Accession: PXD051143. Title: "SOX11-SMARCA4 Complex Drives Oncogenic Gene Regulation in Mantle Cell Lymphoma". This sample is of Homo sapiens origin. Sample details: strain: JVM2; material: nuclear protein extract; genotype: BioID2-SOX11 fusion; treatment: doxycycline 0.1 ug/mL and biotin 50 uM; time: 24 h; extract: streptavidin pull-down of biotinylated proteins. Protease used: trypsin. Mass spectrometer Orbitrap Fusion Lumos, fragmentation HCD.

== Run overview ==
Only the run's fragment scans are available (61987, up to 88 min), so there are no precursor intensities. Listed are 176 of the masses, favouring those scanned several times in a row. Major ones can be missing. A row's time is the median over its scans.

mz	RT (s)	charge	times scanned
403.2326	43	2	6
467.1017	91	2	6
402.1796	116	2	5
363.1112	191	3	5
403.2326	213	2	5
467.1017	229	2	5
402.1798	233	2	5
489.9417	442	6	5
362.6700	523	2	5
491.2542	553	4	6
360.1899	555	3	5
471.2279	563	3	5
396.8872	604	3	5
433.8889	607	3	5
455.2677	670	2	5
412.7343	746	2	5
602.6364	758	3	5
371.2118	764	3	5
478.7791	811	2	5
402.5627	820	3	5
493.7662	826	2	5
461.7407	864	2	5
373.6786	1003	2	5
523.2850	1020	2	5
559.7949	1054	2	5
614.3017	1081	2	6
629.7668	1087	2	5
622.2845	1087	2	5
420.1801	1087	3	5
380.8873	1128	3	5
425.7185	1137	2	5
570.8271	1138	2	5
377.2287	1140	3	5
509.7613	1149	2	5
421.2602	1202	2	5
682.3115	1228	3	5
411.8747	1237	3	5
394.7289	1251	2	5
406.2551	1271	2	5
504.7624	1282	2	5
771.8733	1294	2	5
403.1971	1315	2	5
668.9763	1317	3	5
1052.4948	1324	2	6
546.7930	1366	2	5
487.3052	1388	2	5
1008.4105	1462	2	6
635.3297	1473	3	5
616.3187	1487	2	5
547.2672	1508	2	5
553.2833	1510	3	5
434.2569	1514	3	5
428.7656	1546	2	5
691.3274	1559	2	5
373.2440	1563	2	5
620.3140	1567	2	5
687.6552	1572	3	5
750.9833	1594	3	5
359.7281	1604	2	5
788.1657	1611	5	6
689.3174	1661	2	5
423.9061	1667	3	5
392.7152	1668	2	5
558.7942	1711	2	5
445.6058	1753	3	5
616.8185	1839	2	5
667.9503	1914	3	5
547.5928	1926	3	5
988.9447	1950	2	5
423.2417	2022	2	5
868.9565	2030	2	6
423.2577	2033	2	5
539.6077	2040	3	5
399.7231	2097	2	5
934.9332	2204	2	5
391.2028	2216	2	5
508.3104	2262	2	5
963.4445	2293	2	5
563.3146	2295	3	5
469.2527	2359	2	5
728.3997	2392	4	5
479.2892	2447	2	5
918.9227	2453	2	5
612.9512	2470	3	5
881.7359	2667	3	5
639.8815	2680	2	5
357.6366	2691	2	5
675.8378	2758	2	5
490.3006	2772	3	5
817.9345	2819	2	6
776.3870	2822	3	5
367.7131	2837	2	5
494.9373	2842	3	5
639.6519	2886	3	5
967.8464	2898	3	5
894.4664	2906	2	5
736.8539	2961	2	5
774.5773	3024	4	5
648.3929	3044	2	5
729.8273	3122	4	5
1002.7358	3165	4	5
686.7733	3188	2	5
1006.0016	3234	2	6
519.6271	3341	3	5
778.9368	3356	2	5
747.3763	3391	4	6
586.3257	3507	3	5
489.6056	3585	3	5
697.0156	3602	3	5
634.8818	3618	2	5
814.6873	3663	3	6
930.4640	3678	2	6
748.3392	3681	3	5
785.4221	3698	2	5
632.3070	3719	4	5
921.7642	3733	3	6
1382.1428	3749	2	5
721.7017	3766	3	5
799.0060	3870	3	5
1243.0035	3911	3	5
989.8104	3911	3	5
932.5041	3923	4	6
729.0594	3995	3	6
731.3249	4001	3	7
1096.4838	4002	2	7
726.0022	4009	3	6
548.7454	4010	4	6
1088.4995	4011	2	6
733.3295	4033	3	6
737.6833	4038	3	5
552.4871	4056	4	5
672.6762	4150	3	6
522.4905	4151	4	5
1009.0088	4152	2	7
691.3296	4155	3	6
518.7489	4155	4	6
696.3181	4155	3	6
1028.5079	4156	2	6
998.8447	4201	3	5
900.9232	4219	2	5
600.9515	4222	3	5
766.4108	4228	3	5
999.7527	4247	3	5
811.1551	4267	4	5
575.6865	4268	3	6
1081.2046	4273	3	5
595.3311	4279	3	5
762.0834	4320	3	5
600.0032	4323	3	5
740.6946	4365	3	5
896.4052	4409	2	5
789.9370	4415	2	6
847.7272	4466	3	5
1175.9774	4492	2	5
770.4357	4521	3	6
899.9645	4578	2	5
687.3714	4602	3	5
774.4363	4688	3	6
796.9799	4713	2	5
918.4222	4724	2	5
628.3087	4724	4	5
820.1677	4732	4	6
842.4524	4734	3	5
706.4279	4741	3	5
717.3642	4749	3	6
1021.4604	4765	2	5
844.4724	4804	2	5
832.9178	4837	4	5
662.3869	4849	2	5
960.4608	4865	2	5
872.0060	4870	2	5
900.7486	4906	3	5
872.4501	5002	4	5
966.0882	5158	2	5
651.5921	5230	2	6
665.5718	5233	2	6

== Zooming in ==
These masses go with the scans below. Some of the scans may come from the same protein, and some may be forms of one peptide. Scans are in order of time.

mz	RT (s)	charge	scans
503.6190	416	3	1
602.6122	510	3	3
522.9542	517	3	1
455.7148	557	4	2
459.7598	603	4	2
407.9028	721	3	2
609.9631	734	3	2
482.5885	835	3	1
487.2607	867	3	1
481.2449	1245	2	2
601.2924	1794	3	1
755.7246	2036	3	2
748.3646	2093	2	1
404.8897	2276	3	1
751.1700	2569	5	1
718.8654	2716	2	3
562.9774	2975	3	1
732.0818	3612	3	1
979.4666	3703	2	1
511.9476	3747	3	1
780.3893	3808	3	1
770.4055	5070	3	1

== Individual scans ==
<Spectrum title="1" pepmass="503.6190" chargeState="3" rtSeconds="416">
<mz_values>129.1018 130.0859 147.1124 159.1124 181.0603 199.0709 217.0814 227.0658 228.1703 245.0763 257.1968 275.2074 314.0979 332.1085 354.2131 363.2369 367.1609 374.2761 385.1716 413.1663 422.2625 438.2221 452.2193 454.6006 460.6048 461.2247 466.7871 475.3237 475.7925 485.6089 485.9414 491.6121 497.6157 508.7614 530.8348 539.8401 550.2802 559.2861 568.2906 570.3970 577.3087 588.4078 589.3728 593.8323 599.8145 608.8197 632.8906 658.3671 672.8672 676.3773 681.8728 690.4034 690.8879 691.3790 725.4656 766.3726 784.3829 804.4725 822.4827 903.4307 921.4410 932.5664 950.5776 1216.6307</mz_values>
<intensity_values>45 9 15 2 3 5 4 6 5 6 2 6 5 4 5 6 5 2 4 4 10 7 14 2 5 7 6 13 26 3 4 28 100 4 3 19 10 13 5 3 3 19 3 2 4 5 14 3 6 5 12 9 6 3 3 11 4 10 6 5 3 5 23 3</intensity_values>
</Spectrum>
Top hit: EDSVKPGAHLTVKK
Estimated probability: 99%
Assignments: 129.1018 y1-H2O | 130.0859 y1-NH3 | 147.1124 y1 | 217.0814 a2 | 227.0658 b2-H2O | 228.1703 int(VK) | 245.0763 b2 | 257.1968 y2-H2O | 275.2074 y2 | 314.0979 b3-H2O | 332.1085 b3 | 354.2131 int(KPGA) | 363.2369 y6^2 | 374.2761 y3 | 413.1663 b4-H2O | 422.2625 y12^3 | 452.2193 b9-H2O^2 | 460.6048 y13^3 | 461.2247 b9^2 | 466.7871 y9-H2O^2 | 475.3237 y4 | 475.7925 y9^2 | 497.6157 prec-H2O^3 | 508.7614 b10-H2O^2 | 530.8348 y10-H2O^2 | 539.8401 y10^2 | 559.2861 b11-H2O^2 | 568.2906 b11^2 | 570.3970 y5-H2O | 577.3087 int(PGAHLT) | 588.4078 y5 | 589.3728 y11^2 | 608.8197 b12-H2O^2 | 632.8906 y12^2 | 672.8672 b13-H2O^2 | 681.8728 b13^2 | 690.4034 y13^2 | 725.4656 y6 | 766.3726 b8-H2O | 784.3829 b8 | 903.4307 b9-H2O | 921.4410 b9 | 932.5664 y9-H2O | 950.5776 y9 | 1216.6307 b12-H2O

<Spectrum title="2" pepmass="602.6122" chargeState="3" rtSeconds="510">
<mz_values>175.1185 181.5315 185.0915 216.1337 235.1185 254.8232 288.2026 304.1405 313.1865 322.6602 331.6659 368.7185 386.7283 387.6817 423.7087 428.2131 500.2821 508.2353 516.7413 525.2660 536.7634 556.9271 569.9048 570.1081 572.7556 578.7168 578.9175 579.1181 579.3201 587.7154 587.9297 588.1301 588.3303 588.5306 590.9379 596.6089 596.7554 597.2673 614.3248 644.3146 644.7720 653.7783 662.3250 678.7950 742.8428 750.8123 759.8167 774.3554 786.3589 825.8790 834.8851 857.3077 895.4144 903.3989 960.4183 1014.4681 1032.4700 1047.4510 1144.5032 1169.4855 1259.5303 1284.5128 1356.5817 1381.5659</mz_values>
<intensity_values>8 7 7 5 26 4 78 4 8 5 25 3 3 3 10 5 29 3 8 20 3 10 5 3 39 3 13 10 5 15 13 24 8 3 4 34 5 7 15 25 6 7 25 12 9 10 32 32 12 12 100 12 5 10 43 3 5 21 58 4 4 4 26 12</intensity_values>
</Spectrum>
Top hit: HPSKPDPSGEC[Carbamidomethyl]NPDLR
Estimated probability: 99%
Assignments: 175.1185 y1 | 185.0915 int(PS) | 216.1337 int(SK) | 235.1185 b2 | 288.2026 y2 | 304.1405 b3-H2O | 313.1865 int(PSK) | 322.6602 b6-H2O^2 | 331.6659 b6^2 | 387.6817 y6^2 | 423.7087 b8^2 | 428.2131 int(SKPD) | 500.2821 y4 | 516.7413 b10^2 | 525.2660 int(PSKPD) | 556.9271 y15^3 | 572.7556 y10^2 | 596.6089 prec-H2O^3 | 596.7554 b11^2 | 614.3248 y5 | 644.3146 b6-H2O | 644.7720 b12-H2O^2 | 653.7783 b12^2 | 662.3250 b6 | 678.7950 y12^2 | 742.8428 y13^2 | 750.8123 b14-H2O^2 | 759.8167 b14^2 | 774.3554 y6 | 786.3589 y14^2 | 825.8790 y15-H2O^2 | 834.8851 y15^2 | 903.3989 y7 | 960.4183 y8 | 1014.4681 b10-H2O | 1032.4700 b10 | 1047.4510 y9 | 1144.5032 y10 | 1259.5303 y11 | 1356.5817 y12

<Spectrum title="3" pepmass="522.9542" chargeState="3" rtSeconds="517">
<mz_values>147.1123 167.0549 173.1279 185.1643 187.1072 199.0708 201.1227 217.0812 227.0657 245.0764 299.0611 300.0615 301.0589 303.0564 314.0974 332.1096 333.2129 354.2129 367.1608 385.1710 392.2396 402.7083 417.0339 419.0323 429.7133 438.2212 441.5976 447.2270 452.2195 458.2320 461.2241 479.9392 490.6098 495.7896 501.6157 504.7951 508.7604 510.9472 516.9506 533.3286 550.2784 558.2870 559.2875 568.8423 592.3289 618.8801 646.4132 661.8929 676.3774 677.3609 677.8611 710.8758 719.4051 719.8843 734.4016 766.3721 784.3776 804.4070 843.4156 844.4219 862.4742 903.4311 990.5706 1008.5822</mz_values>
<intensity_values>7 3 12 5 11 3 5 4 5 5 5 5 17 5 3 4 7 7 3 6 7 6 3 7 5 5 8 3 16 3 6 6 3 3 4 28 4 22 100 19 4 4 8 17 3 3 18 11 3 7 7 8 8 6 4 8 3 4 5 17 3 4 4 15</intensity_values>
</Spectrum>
Compared with scan 1, this peptide measures about 58.01 Da heavier. Recurring here: that scan's b2, b3, b8, b9^2 and y1. Shifted by that mass, divided by the ion's charge: that scan's b13^2 to 710.8758, y2 to 333.2129, y4 to 533.3286, y5 to 646.4132, y6^2 to 392.2396.
Top hit: EDSVKPGAHLTVK[Carboxymethyl]K
Estimated probability: 75%
Alternatives: another sequence or form - 25%
Assignments: 147.1123 y1 | 173.1279 int(TV-CO) | 187.1072 int(SV) | 201.1227 int(TV) | 217.0812 a2 | 227.0657 b2-H2O | 245.0764 b2 | 314.0974 b3-H2O | 332.1096 b3 | 333.2129 y2 | 354.2129 int(KPGA) | 392.2396 y6^2 | 441.5976 y12^3 | 452.2195 b9-H2O^2 | 461.2241 b9^2 | 479.9392 y13^3 | 495.7896 y9-H2O^2 | 504.7951 y9^2 | 508.7604 b10-H2O^2 | 516.9506 prec-H2O^3 | 533.3286 y4 | 559.2875 b11-H2O^2 | 568.8423 y10^2 | 646.4132 y5 | 661.8929 y12^2 | 710.8758 b13^2 | 719.4051 y13^2 | 766.3721 b8-H2O | 784.3776 b8 | 903.4311 b9-H2O | 990.5706 y9-H2O | 1008.5822 y9

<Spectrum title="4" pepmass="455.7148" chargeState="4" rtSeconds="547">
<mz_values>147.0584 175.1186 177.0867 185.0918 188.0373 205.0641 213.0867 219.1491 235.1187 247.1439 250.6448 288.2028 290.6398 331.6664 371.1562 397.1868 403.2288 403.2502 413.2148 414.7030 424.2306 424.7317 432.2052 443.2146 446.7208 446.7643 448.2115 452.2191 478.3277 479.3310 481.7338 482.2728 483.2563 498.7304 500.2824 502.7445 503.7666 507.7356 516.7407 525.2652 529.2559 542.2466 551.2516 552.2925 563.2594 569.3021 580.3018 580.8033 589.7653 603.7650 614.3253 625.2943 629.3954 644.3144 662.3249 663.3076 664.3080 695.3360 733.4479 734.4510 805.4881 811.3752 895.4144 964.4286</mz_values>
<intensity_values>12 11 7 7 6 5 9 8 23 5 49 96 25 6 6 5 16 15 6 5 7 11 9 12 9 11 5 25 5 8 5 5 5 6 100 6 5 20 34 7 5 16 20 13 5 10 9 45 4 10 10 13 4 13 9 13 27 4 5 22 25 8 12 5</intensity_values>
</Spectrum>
Relative to scan 2, this peptide measures about 14.02 Da heavier. Recurring here: that scan's b2, b6, b6^2, b10^2, y1, y2, y4 and y5. Shifted by that mass, divided by the ion's charge: scan 2's b11^2 to 603.7650.
Top hit: HPSKPDPSGEC[Propionamide]NPDLR
Estimated probability: 90%
Assignments: 175.1186 y1 | 185.0918 int(PS) | 213.0867 int(PD) | 235.1187 b2 | 250.6448 y4^2 | 288.2028 y2 | 331.6664 b6^2 | 371.1562 int(PSGE) | 397.1868 y14^4 | 403.2288 y3 | 414.7030 b8-H2O^2 | 443.2146 b9-H2O^2 | 452.2191 b9^2 | 482.2728 y4-H2O | 483.2563 y4-NH3 | 500.2824 y4 | 507.7356 b10-H2O^2 | 516.7407 b10^2 | 525.2652 int(PSKPD) | 603.7650 b11^2 | 614.3253 y5 | 644.3144 b6-H2O | 662.3249 b6

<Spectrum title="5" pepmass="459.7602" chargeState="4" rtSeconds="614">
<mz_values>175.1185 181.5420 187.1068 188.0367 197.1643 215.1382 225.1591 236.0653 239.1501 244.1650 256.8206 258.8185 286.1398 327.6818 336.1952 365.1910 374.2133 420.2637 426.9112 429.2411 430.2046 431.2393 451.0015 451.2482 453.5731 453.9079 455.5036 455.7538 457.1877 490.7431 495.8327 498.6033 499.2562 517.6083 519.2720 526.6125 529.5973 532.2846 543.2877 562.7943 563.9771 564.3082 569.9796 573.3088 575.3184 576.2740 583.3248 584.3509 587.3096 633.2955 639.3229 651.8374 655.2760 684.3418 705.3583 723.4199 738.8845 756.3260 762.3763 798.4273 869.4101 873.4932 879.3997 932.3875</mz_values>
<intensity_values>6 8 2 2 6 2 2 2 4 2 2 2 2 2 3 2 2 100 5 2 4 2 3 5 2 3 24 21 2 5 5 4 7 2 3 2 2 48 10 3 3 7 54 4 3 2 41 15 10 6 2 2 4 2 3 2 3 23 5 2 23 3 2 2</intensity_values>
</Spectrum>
Top hit: KLTGRDPNDVRPIQAR
Estimated probability: 99%
Assignments: 175.1185 y1 | 215.1382 int(LT) | 225.1591 b2-NH3 | 327.6818 b6-NH3^2 | 336.1952 b6^2 | 374.2133 y3 | 420.2637 y7^2 | 430.2046 int(TGRD) | 455.5036 prec-NH3^4 | 455.7538 prec-NH3^4 13C | 490.7431 b9-NH3^2 | 498.6033 y13^3 | 499.2562 b9^2 | 532.2846 y14^3 | 569.9796 y15^3 | 583.3248 y10^2 | 584.3509 y5 | 723.4199 y6-NH3 | 738.8845 y13-NH3^2

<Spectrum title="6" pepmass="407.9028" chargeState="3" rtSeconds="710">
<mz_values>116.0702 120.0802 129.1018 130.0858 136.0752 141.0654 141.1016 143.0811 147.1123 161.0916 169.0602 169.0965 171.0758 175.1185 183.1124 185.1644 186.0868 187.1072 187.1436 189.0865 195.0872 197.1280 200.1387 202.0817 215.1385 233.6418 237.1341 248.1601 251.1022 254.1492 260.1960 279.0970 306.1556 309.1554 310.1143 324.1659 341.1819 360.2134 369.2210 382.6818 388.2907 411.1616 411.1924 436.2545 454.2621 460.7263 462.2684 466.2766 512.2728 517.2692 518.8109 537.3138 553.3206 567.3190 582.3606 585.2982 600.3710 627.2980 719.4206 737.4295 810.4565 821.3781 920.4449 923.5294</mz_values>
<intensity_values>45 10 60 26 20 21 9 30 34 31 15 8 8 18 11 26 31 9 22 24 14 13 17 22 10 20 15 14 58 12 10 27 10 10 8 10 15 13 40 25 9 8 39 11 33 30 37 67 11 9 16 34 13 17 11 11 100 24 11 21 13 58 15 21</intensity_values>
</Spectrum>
Top hit: ANISVHPDKLK
Estimated probability: 99%
Assignments: 129.1018 y1-H2O | 130.0858 y1-NH3 | 147.1123 y1 | 169.0602 b2-NH3 | 186.0868 b2 | 260.1960 y2 | 306.1556 int(SVH-H2O) | 324.1659 int(SVH) | 341.1819 int(PDK) | 360.2134 y6-H2O^2 | 369.2210 y6^2 | 388.2907 y3 | 454.2621 int(PDKL) | 462.2684 y8^2 | 518.8109 y9^2 | 567.3190 y10-NH3^2 | 582.3606 y5-H2O | 600.3710 y5 | 719.4206 y6-H2O | 737.4295 y6 | 923.5294 y8

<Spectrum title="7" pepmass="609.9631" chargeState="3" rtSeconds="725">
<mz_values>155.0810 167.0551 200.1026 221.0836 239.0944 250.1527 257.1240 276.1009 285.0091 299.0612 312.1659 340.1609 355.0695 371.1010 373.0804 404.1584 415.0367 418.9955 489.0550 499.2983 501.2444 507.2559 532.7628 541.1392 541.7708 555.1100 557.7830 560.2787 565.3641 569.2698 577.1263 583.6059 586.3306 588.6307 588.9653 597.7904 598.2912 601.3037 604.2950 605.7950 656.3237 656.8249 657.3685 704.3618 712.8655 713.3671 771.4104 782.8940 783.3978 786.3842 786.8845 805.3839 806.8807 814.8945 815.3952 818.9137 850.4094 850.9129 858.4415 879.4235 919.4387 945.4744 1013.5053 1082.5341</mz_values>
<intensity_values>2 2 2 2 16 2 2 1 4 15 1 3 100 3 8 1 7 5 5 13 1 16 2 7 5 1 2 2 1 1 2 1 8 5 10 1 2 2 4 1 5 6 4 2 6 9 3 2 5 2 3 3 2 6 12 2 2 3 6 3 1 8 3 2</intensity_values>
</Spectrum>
Top hit: AGAGM[Oxidation]ITQHSSNASPINR
Estimated probability: 99%
Assignments: 200.1026 b3 | 250.1527 y4^2 | 257.1240 b4 | 276.1009 int(AGM[Oxidation]) | 340.1609 b5-CH4SO | 404.1584 b5 | 499.2983 y4 | 532.7628 y10-H2O^2 | 541.7708 y10^2 | 586.3306 y5 | 588.6307 prec-CH4SO^3 | 588.9653 prec-CH4SO^3 13C | 605.7950 y11^2 | 656.3237 y12^2 | 656.8249 y12^2 13C | 657.3685 y6 | 712.8655 y13^2 | 713.3671 y13^2 13C | 771.4104 y7 | 782.8940 y15-CH4SO^2 | 786.3842 y14^2 | 786.8845 y14^2 13C | 814.8945 y15^2 | 850.4094 y16^2 | 850.9129 y16^2 13C | 858.4415 y8 | 945.4744 y9 | 1082.5341 y10

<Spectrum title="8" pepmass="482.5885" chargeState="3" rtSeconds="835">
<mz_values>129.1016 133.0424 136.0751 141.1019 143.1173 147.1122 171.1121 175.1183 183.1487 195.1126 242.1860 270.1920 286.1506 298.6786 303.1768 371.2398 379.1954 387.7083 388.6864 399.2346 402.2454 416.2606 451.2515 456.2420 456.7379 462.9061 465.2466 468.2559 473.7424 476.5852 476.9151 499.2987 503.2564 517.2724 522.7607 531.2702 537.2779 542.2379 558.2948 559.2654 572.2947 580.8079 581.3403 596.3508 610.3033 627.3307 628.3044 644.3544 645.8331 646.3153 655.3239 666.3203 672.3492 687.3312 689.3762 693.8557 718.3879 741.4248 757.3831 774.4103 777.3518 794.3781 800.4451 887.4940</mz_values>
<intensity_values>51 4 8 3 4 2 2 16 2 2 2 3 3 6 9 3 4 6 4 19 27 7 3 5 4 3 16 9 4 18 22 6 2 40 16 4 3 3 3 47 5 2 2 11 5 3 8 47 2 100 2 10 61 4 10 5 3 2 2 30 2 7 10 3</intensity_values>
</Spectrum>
Top hit: RLEC[Carbamidomethyl]LKEDVQR
Estimated probability: 99%
Assignments: 133.0424 immonium C(cam) | 175.1183 y1 | 242.1860 int(LK) | 270.1920 b2 | 286.1506 y2-NH3 | 303.1768 y2 | 371.2398 a3 | 379.1954 y6-NH3^2 | 387.7083 y6^2 | 399.2346 b3 | 402.2454 y3 | 456.2420 b7-H2O^2 | 456.7379 b7-NH3^2 | 465.2466 b7^2 | 476.5852 prec-H2O^3 | 476.9151 prec-NH3^3 | 517.2724 y4 | 522.7607 b8^2 | 531.2702 a4 | 542.2379 b4-NH3 | 559.2654 b4 | 572.2947 b9^2 | 628.3044 y5-H2O | 644.3544 a5 | 646.3153 y5 | 655.3239 b5-NH3 | 672.3492 b5 | 757.3831 y6-NH3 | 774.4103 y6 | 800.4451 b6 | 887.4940 y7

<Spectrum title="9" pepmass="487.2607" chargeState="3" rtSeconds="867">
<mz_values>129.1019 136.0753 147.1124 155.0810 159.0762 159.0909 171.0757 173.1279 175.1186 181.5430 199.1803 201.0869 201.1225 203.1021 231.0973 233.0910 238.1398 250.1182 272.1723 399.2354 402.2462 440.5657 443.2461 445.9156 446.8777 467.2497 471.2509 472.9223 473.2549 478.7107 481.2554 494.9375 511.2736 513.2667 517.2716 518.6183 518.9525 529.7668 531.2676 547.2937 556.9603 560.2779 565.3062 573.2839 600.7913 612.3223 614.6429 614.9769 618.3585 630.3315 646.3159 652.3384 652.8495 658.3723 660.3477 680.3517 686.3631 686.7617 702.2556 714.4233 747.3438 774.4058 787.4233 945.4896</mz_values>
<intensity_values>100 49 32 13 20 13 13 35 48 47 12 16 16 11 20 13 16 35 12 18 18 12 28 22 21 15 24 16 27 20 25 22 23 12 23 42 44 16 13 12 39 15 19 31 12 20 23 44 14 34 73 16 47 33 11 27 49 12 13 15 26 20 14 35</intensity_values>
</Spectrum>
Relative to scan 8, the neutral mass is about 14.02 Da heavier. Recurring here: that scan's b3, y1, y3, y4, y5 and y6. Moved by the same mass, divided by the ion's charge: that scan's b4 to 573.2839, b5 to 686.3631, b8^2 to 529.7668.
Top hit: RLEC[Propionamide]LKEDVQR
Estimated probability: 90%
Assignments: 175.1186 y1 | 399.2354 b3 | 402.2462 y3 | 481.2554 prec-H2O^3 | 517.2716 y4 | 529.7668 b8^2 | 531.2676 y8^2 | 573.2839 b4 | 646.3159 y5 | 652.3384 y10^2 | 658.3723 a5 | 686.3631 b5 | 774.4058 y6

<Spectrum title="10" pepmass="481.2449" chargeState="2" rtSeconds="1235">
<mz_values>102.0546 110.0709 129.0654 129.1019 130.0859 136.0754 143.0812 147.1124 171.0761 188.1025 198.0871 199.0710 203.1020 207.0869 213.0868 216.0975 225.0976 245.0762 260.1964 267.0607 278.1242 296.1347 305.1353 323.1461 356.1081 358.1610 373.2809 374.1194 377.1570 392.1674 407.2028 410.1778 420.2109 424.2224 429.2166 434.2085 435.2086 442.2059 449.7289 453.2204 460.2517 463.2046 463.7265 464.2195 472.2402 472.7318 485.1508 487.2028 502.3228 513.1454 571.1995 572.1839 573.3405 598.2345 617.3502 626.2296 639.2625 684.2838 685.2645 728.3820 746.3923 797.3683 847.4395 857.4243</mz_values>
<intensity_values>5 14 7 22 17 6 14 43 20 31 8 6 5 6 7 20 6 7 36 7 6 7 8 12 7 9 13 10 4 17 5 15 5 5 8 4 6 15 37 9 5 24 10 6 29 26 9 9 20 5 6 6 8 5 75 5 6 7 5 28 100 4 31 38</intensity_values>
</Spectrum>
Top hit: NTEDEILK
Estimated probability: 99%
Assignments: 102.0546 immonium E | 129.1019 y1-H2O | 130.0859 y1-NH3 | 147.1124 y1 | 188.1025 a2 | 198.0871 b2-H2O | 199.0710 b2-NH3 | 216.0975 b2 | 245.0762 int(ED) | 260.1964 y2 | 356.1081 int(EDE-H2O) | 358.1610 int(DEI) | 373.2809 y3 | 374.1194 int(EDE) | 424.2224 y7^2 | 472.2402 prec-H2O^2 | 472.7318 prec-NH3^2 | 487.2028 int(EDEI) | 502.3228 y4 | 571.1995 b5-H2O | 572.1839 b5-NH3 | 617.3502 y5 | 684.2838 b6-H2O | 685.2645 b6-NH3 | 728.3820 y6-H2O | 746.3923 y6 | 797.3683 b7-H2O | 847.4395 y7

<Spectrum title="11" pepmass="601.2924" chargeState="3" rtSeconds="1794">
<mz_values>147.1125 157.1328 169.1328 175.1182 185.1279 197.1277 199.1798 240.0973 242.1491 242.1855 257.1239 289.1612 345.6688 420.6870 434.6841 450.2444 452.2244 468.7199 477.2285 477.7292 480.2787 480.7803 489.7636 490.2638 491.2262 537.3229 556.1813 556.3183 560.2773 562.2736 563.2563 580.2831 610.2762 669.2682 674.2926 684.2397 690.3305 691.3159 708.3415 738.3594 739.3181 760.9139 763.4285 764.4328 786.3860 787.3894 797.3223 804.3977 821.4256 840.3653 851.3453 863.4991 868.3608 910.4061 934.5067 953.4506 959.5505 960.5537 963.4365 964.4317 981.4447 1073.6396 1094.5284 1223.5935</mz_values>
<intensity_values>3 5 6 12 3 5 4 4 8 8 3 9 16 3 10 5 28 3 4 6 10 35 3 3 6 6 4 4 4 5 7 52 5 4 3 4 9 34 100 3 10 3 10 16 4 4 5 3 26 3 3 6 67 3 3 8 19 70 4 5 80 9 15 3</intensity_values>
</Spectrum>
Top hit: ALQHC[Carbamidomethyl]EELIQQYNR
Estimated probability: 99%
Assignments: 157.1328 a2 | 175.1182 y1 | 185.1279 b2 | 242.1491 int(LQ) | 257.1239 int(QQ) | 289.1612 y2 | 434.6841 b7^2 | 450.2444 b4 | 452.2244 y3 | 491.2262 b8^2 | 556.1813 int(HC[Carbamidomethyl]EE) | 562.2736 y4-H2O | 563.2563 y4-NH3 | 580.2831 y4 | 610.2762 b5 | 691.3159 y5-NH3 | 708.3415 y5 | 739.3181 b6 | 804.3977 y6-NH3 | 821.4256 y6 | 840.3653 a7 | 868.3608 b7 | 934.5067 y7 | 953.4506 a8 | 963.4365 b8-H2O | 964.4317 b8-H2O 13C | 981.4447 b8 | 1094.5284 b9

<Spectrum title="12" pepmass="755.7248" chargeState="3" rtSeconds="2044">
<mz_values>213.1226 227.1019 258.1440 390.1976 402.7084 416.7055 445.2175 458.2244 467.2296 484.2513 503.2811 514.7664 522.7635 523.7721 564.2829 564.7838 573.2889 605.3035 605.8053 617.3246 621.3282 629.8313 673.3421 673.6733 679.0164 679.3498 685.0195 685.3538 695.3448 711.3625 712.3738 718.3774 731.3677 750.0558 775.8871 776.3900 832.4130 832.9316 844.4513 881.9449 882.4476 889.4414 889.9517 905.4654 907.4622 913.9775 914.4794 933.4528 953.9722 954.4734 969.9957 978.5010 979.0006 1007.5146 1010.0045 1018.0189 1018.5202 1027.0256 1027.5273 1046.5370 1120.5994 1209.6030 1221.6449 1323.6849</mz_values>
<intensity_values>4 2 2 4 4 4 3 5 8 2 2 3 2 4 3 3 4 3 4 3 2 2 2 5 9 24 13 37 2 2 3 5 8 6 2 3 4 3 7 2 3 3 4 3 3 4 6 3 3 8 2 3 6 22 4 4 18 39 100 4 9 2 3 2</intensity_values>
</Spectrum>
Top hit: [Acetyl]-AVPETRPNHTIYINNLNEK
Estimated probability: 99%
Assignments: 213.1226 b2 | 227.1019 int(PE) | 258.1440 y2-H2O | 390.1976 y3 | 484.2513 int(PETR) | 503.2811 y4 | 522.7635 b9^2 | 564.2829 b10-H2O^2 | 564.7838 b10-H2O^2 13C | 573.2889 b10^2 | 617.3246 y5 | 629.8313 b11^2 | 685.0195 y17^3 | 695.3448 int(PETRPN) | 711.3625 b12^2 | 731.3677 y6 | 750.0558 prec-NH3^3 | 776.3900 b7-NH3 | 844.4513 y7 | 881.9449 b15^2 | 882.4476 b15^2 13C | 905.4654 y15-NH3^2 | 907.4622 b8 | 913.9775 y15^2 | 914.4794 y15^2 13C | 978.5010 y16^2 | 979.0006 y16^2 13C | 1007.5146 y8 | 1018.0189 y17-H2O^2 | 1018.5202 y17-NH3^2 | 1027.0256 y17^2 | 1120.5994 y9 | 1221.6449 y10

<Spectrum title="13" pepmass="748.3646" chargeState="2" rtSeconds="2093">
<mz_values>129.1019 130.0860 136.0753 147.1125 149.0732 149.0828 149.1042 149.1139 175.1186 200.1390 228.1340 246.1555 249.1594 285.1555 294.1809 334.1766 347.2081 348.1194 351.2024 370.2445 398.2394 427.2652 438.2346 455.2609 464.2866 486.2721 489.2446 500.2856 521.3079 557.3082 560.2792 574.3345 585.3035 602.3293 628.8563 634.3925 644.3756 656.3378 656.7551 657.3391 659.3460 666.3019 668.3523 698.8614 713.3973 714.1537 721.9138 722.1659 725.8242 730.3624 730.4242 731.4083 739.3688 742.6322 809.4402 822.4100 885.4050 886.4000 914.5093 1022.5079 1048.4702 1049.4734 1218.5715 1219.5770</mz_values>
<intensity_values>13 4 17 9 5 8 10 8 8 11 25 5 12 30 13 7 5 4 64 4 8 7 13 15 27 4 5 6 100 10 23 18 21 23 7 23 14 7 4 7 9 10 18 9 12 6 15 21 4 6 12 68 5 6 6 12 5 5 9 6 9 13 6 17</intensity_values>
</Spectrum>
Top hit: unidentified

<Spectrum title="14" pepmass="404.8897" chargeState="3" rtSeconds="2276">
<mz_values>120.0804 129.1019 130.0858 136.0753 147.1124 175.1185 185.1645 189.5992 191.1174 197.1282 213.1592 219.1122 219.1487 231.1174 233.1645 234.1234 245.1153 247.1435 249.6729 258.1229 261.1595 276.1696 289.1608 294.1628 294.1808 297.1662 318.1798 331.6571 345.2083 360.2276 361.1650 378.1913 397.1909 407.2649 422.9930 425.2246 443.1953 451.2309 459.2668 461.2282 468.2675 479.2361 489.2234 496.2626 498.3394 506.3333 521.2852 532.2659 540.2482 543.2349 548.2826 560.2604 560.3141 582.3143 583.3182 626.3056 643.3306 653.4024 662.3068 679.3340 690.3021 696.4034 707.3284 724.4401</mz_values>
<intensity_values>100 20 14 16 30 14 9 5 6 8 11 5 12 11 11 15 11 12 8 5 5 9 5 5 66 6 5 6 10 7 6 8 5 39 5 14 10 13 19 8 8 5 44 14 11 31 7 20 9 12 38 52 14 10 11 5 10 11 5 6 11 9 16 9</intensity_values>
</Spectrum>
Top hit: M[Oxidation]RGQAFVIFK
Estimated probability: 99%
Assignments: 120.0804 immonium F | 129.1019 y1-H2O | 130.0858 y1-NH3 | 147.1124 y1 | 185.1645 int(VI-CO) | 191.1174 int(AF-CO) | 213.1592 int(VI) | 219.1122 int(AF) | 219.1487 int(FV-CO) | 233.1645 int(IF-CO) | 245.1153 b4^2 | 247.1435 int(FV) | 261.1595 int(IF) | 276.1696 y2-H2O | 294.1808 y2 | 297.1662 b3-CH4SO | 318.1798 int(AFV) | 360.2276 int(FVI) | 361.1650 b3 | 407.2649 y3 | 425.2246 b4-CH4SO | 461.2282 a4 | 489.2234 b4 | 496.2626 b5-CH4SO | 506.3333 y4 | 532.2659 a5 | 543.2349 b5-NH3 | 560.2604 b5 | 643.3306 b6-CH4SO | 653.4024 y5 | 679.3340 a6 | 690.3021 b6-NH3 | 707.3284 b6 | 724.4401 y6

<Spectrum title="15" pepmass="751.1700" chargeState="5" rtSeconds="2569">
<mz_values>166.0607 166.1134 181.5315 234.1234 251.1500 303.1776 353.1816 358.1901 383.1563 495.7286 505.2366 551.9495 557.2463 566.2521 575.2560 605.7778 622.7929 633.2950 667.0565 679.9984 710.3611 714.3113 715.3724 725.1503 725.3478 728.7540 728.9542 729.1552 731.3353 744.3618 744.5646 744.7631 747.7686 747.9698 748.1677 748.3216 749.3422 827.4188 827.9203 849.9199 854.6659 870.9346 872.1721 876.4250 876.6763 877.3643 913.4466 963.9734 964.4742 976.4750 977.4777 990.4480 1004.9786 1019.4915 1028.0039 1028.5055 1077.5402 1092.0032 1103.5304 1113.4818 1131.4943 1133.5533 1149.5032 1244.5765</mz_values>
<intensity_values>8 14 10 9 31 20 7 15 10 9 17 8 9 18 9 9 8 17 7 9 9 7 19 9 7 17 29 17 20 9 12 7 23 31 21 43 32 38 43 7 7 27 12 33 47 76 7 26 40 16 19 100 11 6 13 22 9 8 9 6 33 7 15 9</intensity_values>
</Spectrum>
Top hit: LHSFESHKDEIFQVQWSPHNETILASSGTDRR
Estimated probability: 90%
Assignments: 166.1134 y2^2 | 234.1234 b4-H2O^2 | 251.1500 b2 | 551.9495 y15^3 | 605.7778 b10^2 | 710.3611 y13^2 | 747.7686 prec-NH3^5 | 747.9698 prec-NH3^5 13C | 748.1677 prec-NH3^5 13C2 | 827.4188 y15^2 | 827.9203 y15^2 13C | 870.9346 y16^2 | 913.4466 b15^2 | 963.9734 y17^2 | 964.4742 y17^2 13C | 1019.4915 y18-NH3^2 | 1028.0039 y18^2 | 1028.5055 y18^2 13C | 1077.5402 y19^2
Apparently also in the isolation window: QQIESYPTDSILEDQSDQR [z=3] - 303.1776 y2 | 505.2366 y4 | 633.2950 y5 | 748.3216 y6 | 749.3422 b6 | 877.3643 y7 | 990.4480 y8 | 1103.5304 y9 | 1149.5032 b10

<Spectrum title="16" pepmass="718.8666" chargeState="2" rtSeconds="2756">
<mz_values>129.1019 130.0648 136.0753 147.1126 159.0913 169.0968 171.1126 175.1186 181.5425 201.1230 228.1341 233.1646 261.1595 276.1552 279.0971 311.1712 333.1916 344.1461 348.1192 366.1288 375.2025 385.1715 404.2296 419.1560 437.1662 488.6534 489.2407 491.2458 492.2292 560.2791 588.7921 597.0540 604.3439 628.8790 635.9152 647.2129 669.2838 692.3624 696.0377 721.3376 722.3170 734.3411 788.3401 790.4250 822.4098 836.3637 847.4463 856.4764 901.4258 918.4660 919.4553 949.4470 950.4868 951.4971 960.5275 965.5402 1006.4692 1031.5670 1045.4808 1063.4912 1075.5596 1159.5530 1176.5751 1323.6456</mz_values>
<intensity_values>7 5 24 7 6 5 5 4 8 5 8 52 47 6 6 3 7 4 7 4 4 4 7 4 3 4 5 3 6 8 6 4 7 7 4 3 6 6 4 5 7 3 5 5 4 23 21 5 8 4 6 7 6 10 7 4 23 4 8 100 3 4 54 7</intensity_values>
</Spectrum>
Top hit: LFIGGLN[Deamidated]TETNEK
Estimated probability: 60%
Alternatives: LFIGGLNTETN[Deamidated]EK - 35%
These differ only in where the modification sits.
Assignments (best match): 129.1019 y1-H2O | 147.1126 y1 | 171.1126 int(IG) | 228.1341 int(IGG) | 233.1646 a2 | 261.1595 b2 | 276.1552 y2 | 375.2025 int(FIGG) | 491.2458 y4 | 588.7921 y11^2 | 721.3376 y6 | 836.3637 y7 | 949.4470 y8 | 1006.4692 y9 | 1045.4808 y10-H2O | 1063.4912 y10 | 1159.5530 y11-NH3 | 1176.5751 y11 | 1323.6456 y12

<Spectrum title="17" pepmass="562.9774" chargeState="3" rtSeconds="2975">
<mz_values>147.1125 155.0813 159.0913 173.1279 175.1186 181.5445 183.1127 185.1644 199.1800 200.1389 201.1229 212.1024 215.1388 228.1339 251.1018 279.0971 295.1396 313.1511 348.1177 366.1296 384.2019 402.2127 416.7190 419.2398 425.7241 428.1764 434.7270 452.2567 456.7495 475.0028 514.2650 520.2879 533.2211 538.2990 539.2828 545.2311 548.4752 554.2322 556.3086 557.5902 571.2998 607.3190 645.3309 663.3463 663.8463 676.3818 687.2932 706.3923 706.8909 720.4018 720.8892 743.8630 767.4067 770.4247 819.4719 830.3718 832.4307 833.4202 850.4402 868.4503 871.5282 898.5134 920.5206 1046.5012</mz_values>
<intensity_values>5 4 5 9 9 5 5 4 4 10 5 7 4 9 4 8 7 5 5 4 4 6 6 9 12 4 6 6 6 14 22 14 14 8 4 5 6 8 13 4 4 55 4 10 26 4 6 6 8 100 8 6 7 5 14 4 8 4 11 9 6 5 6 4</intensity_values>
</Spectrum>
Top hit: QVVQTPNTVLSTPFR
Estimated probability: 99%
Assignments: 173.1279 int(TV-CO) | 175.1186 y1 | 183.1127 int(TV-H2O) | 200.1389 a2 | 201.1229 int(TV) | 212.1024 int(PN) | 228.1339 b2 | 295.1396 int(TPN-H2O) | 313.1511 int(TPN) | 402.2127 y3-NH3 | 419.2398 y3 | 520.2879 y4 | 538.2990 b5-H2O | 539.2828 b5-NH3 | 556.3086 b5 | 607.3190 y5 | 720.4018 y6 | 767.4067 b7 | 819.4719 y7 | 850.4402 b8-H2O | 868.4503 b8 | 920.5206 y8

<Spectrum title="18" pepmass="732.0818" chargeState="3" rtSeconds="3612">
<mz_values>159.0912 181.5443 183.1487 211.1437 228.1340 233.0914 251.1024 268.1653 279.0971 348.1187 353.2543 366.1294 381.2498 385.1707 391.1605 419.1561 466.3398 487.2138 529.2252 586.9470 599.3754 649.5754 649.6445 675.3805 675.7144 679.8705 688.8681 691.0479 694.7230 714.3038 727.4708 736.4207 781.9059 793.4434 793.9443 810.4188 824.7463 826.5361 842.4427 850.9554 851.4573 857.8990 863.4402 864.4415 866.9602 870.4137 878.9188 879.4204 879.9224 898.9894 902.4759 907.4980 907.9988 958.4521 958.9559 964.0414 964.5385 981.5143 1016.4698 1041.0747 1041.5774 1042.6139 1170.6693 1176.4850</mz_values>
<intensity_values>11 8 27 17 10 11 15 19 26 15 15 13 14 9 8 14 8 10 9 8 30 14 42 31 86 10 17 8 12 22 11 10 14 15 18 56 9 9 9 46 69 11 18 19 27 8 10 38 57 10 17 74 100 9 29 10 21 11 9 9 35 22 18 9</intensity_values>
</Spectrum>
Top hit: IGPILDNSTLQSEVKPILEK
Estimated probability: 99%
Assignments: 268.1653 b3 | 353.2543 a4 | 381.2498 b4 | 599.3754 y5 | 675.3805 y18^3 | 727.4708 y6 | 736.4207 y13^2 | 793.4434 y14^2 | 793.9443 y14^2 13C | 826.5361 y7 | 842.4427 y15-NH3^2 | 850.9554 y15^2 | 851.4573 y15^2 13C | 898.9894 y16-NH3^2 | 907.4980 y16^2 | 907.9988 y16^2 13C | 964.0414 y17^2 | 964.5385 y17^2 13C | 1041.0747 y19^2 | 1042.6139 y9 | 1170.6693 y10

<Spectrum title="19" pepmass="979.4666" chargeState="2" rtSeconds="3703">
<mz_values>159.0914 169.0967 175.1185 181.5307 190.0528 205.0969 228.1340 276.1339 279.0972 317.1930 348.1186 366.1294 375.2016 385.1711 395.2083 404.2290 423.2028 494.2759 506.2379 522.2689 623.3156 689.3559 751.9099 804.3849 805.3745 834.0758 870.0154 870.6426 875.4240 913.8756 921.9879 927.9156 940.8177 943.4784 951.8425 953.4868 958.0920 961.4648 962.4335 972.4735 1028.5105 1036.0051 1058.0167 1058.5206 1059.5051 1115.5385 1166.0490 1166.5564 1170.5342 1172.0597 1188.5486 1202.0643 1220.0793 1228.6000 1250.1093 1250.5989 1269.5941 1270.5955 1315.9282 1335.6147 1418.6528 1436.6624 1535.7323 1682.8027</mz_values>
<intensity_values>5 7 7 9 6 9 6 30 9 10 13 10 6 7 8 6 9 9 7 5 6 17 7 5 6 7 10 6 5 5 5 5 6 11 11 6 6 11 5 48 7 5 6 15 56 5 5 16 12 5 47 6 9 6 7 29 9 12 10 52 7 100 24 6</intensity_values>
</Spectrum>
Top hit: GFAFVTFESPADAK[Carboxymethyl]DAAR
Estimated probability: 70%
Alternatives: another sequence or form - 30%
Assignments: 169.0967 int(PA) | 175.1185 y1 | 205.0969 b2 | 276.1339 b3 | 317.1930 y3 | 385.1711 int(ESPA) | 395.2083 a4 | 423.2028 b4 | 494.2759 a5 | 522.2689 b5 | 623.3156 b6 | 689.3559 y6 | 804.3849 y7 | 875.4240 y8 | 972.4735 y9 | 1059.5051 y10 | 1170.5342 y11-H2O | 1188.5486 y11 | 1335.6147 y12 | 1418.6528 y13-H2O | 1436.6624 y13 | 1535.7323 y14 | 1682.8027 y15

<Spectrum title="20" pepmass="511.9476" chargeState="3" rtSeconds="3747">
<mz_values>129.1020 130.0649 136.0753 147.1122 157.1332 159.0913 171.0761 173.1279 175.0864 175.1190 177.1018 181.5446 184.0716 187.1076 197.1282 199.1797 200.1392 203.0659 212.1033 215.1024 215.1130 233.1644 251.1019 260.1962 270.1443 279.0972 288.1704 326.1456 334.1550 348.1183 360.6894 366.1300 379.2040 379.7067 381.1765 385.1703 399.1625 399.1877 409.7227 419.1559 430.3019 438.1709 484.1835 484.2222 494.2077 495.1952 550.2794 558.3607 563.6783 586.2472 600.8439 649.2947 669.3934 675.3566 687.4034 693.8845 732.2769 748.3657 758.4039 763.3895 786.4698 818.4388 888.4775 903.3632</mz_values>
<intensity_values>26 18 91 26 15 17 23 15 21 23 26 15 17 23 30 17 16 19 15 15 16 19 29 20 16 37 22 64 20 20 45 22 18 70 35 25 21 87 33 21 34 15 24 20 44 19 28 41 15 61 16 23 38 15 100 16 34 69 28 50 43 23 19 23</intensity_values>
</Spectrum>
Top hit: FWK[Carboxymethyl]EVVEQGLLK
Estimated probability: 75%
Alternatives: another sequence or form - 25%
Assignments: 129.1020 y1-H2O | 147.1122 y1 | 159.0913 immonium W | 260.1962 y2 | 334.1550 b2 | 430.3019 y4 | 558.3607 y5 | 600.8439 y10^2 | 649.2947 b4 | 669.3934 y6-H2O | 687.4034 y6 | 693.8845 y11^2 | 748.3657 b5 | 786.4698 y7

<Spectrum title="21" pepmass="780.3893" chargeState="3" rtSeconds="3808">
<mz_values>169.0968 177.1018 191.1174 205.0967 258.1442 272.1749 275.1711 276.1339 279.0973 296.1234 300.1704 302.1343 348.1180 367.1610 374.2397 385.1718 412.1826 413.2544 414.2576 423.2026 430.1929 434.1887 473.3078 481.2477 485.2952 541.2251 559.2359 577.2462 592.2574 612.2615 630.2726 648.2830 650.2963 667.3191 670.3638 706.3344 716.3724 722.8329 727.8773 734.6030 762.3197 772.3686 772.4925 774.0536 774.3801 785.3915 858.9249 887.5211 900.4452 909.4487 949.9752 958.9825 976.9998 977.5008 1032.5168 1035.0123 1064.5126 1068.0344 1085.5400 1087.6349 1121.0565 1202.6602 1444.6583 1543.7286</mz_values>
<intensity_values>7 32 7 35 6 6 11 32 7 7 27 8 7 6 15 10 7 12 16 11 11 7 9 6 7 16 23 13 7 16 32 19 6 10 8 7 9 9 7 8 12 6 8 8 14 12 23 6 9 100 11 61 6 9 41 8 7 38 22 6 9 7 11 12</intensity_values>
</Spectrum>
Top hit: GFAFVTFDDHDTVDK[Carboxymethyl]IVVQK
Estimated probability: 75%
Alternatives: another sequence or form - 25%
Assignments: 177.1018 a2 | 205.0967 b2 | 258.1442 y2-NH3 | 275.1711 y2 | 276.1339 b3 | 302.1343 int(DK[Carboxymethyl]) | 374.2397 y3 | 423.2026 b4 | 473.3078 y4 | 670.3638 y11^2 | 727.8773 y12^2 | 772.4925 y6 | 774.3801 prec-H2O^3 | 785.3915 y13^2 | 858.9249 y14^2 | 887.5211 y7 | 900.4452 y15-H2O^2 | 909.4487 y15^2 | 949.9752 y16-H2O^2 | 958.9825 y16^2 | 1032.5168 y17^2 | 1068.0344 y18^2 | 1087.6349 y9 | 1202.6602 y10

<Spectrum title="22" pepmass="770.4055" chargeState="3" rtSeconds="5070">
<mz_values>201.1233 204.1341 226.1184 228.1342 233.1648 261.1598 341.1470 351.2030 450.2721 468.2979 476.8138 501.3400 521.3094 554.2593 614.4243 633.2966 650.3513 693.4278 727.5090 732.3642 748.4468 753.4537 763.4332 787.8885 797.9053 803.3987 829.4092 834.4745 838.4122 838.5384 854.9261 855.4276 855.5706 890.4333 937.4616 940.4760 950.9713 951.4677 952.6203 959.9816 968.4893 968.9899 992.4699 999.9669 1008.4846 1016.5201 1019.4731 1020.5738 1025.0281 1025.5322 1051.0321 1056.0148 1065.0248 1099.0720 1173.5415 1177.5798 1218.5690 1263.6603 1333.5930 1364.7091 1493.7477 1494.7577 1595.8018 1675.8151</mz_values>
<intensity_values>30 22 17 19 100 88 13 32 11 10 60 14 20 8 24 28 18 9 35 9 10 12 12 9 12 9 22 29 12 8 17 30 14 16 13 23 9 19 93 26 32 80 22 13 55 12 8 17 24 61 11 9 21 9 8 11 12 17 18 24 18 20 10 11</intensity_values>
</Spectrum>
Top hit: LFIGGLNTETNEK[Carboxymethyl]ALEAVFGK
Estimated probability: 75%
Alternatives: another sequence or form - 25%
Assignments: 204.1341 y2 | 228.1342 int(IGG) | 233.1648 a2 | 261.1598 b2 | 351.2030 y3 | 450.2721 y4 | 521.3094 y5 | 650.3513 y6 | 763.4332 y7 | 797.9053 y14^2 | 834.4745 y8 | 854.9261 y15^2 | 855.4276 y15^2 13C | 959.9816 y18-NH3^2 | 968.4893 y18^2 | 1016.5201 y19-NH3^2 | 1020.5738 y9 | 1025.0281 y19^2 | 1263.6603 y11 | 1364.7091 y12 | 1493.7477 y13 | 1494.7577 y13 13C

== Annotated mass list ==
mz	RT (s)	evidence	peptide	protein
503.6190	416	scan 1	EDSVKPGAHLTVKK	HNRNPA3
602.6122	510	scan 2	HPSKPDPSGEC[Carbamidomethyl]NPDLR	RBBP4
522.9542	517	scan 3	EDSVKPGAHLTVK[Carboxymethyl]K (uncertain)	HNRNPA3, if the peptide is right
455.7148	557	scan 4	HPSKPDPSGEC[Propionamide]NPDLR	RBBP4
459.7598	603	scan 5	KLTGRDPNDVRPIQAR	PNN
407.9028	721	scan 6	ANISVHPDKLK	GTF3C5
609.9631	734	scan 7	AGAGM[Oxidation]ITQHSSNASPINR	SLTM
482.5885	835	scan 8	RLEC[Carbamidomethyl]LKEDVQR	CDC5L
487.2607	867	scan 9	RLEC[Propionamide]LKEDVQR	CDC5L
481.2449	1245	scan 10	NTEDEILK	CDC5L
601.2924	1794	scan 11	ALQHC[Carbamidomethyl]EELIQQYNR	WAPL
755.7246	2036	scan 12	[Acetyl]-AVPETRPNHTIYINNLNEK	SNRPA
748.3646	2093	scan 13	no label	-
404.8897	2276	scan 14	M[Oxidation]RGQAFVIFK	SNRPA (or a close relative)
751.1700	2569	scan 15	LHSFESHKDEIFQVQWSPHNETILASSGTDRR	RBBP4
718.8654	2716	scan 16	LFIGGLN[Deamidated]TETNEK (site uncertain)	RBMX (or a close relative)
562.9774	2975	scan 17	QVVQTPNTVLSTPFR	CDC5L
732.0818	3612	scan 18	IGPILDNSTLQSEVKPILEK	PPP2R1A
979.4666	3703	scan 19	GFAFVTFESPADAK[Carboxymethyl]DAAR (uncertain)	RBMX (or a close relative), if the peptide is right
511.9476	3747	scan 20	FWK[Carboxymethyl]EVVEQGLLK (uncertain)	MYBBP1A, if the peptide is right
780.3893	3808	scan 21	GFAFVTFDDHDTVDK[Carboxymethyl]IVVQK (uncertain)	HNRNPA3, if the peptide is right
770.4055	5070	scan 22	LFIGGLNTETNEK[Carboxymethyl]ALEAVFGK (uncertain)	RBMX, if the peptide is right

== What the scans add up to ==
- Scans 2, 4 and 15: 2 peptides of Histone-binding protein RBBP4 (RBBP4, Q09028). These scans cover residues 157-172 and 310-341 of its 425 residues.
- Scans 8, 9, 10 and 17: 3 peptides of Cell division cycle 5-like protein (CDC5L, Q99459). These scans cover residues 13-20, 400-414 and 766-776 of its 802 residues.
- Scans 12 and 14: 2 peptides of U1 small nuclear ribonucleoprotein A (SNRPA, P09012). These scans cover residues 2-20 and 51-60 of its 282 residues. 1 of the peptides could also come from a close relative.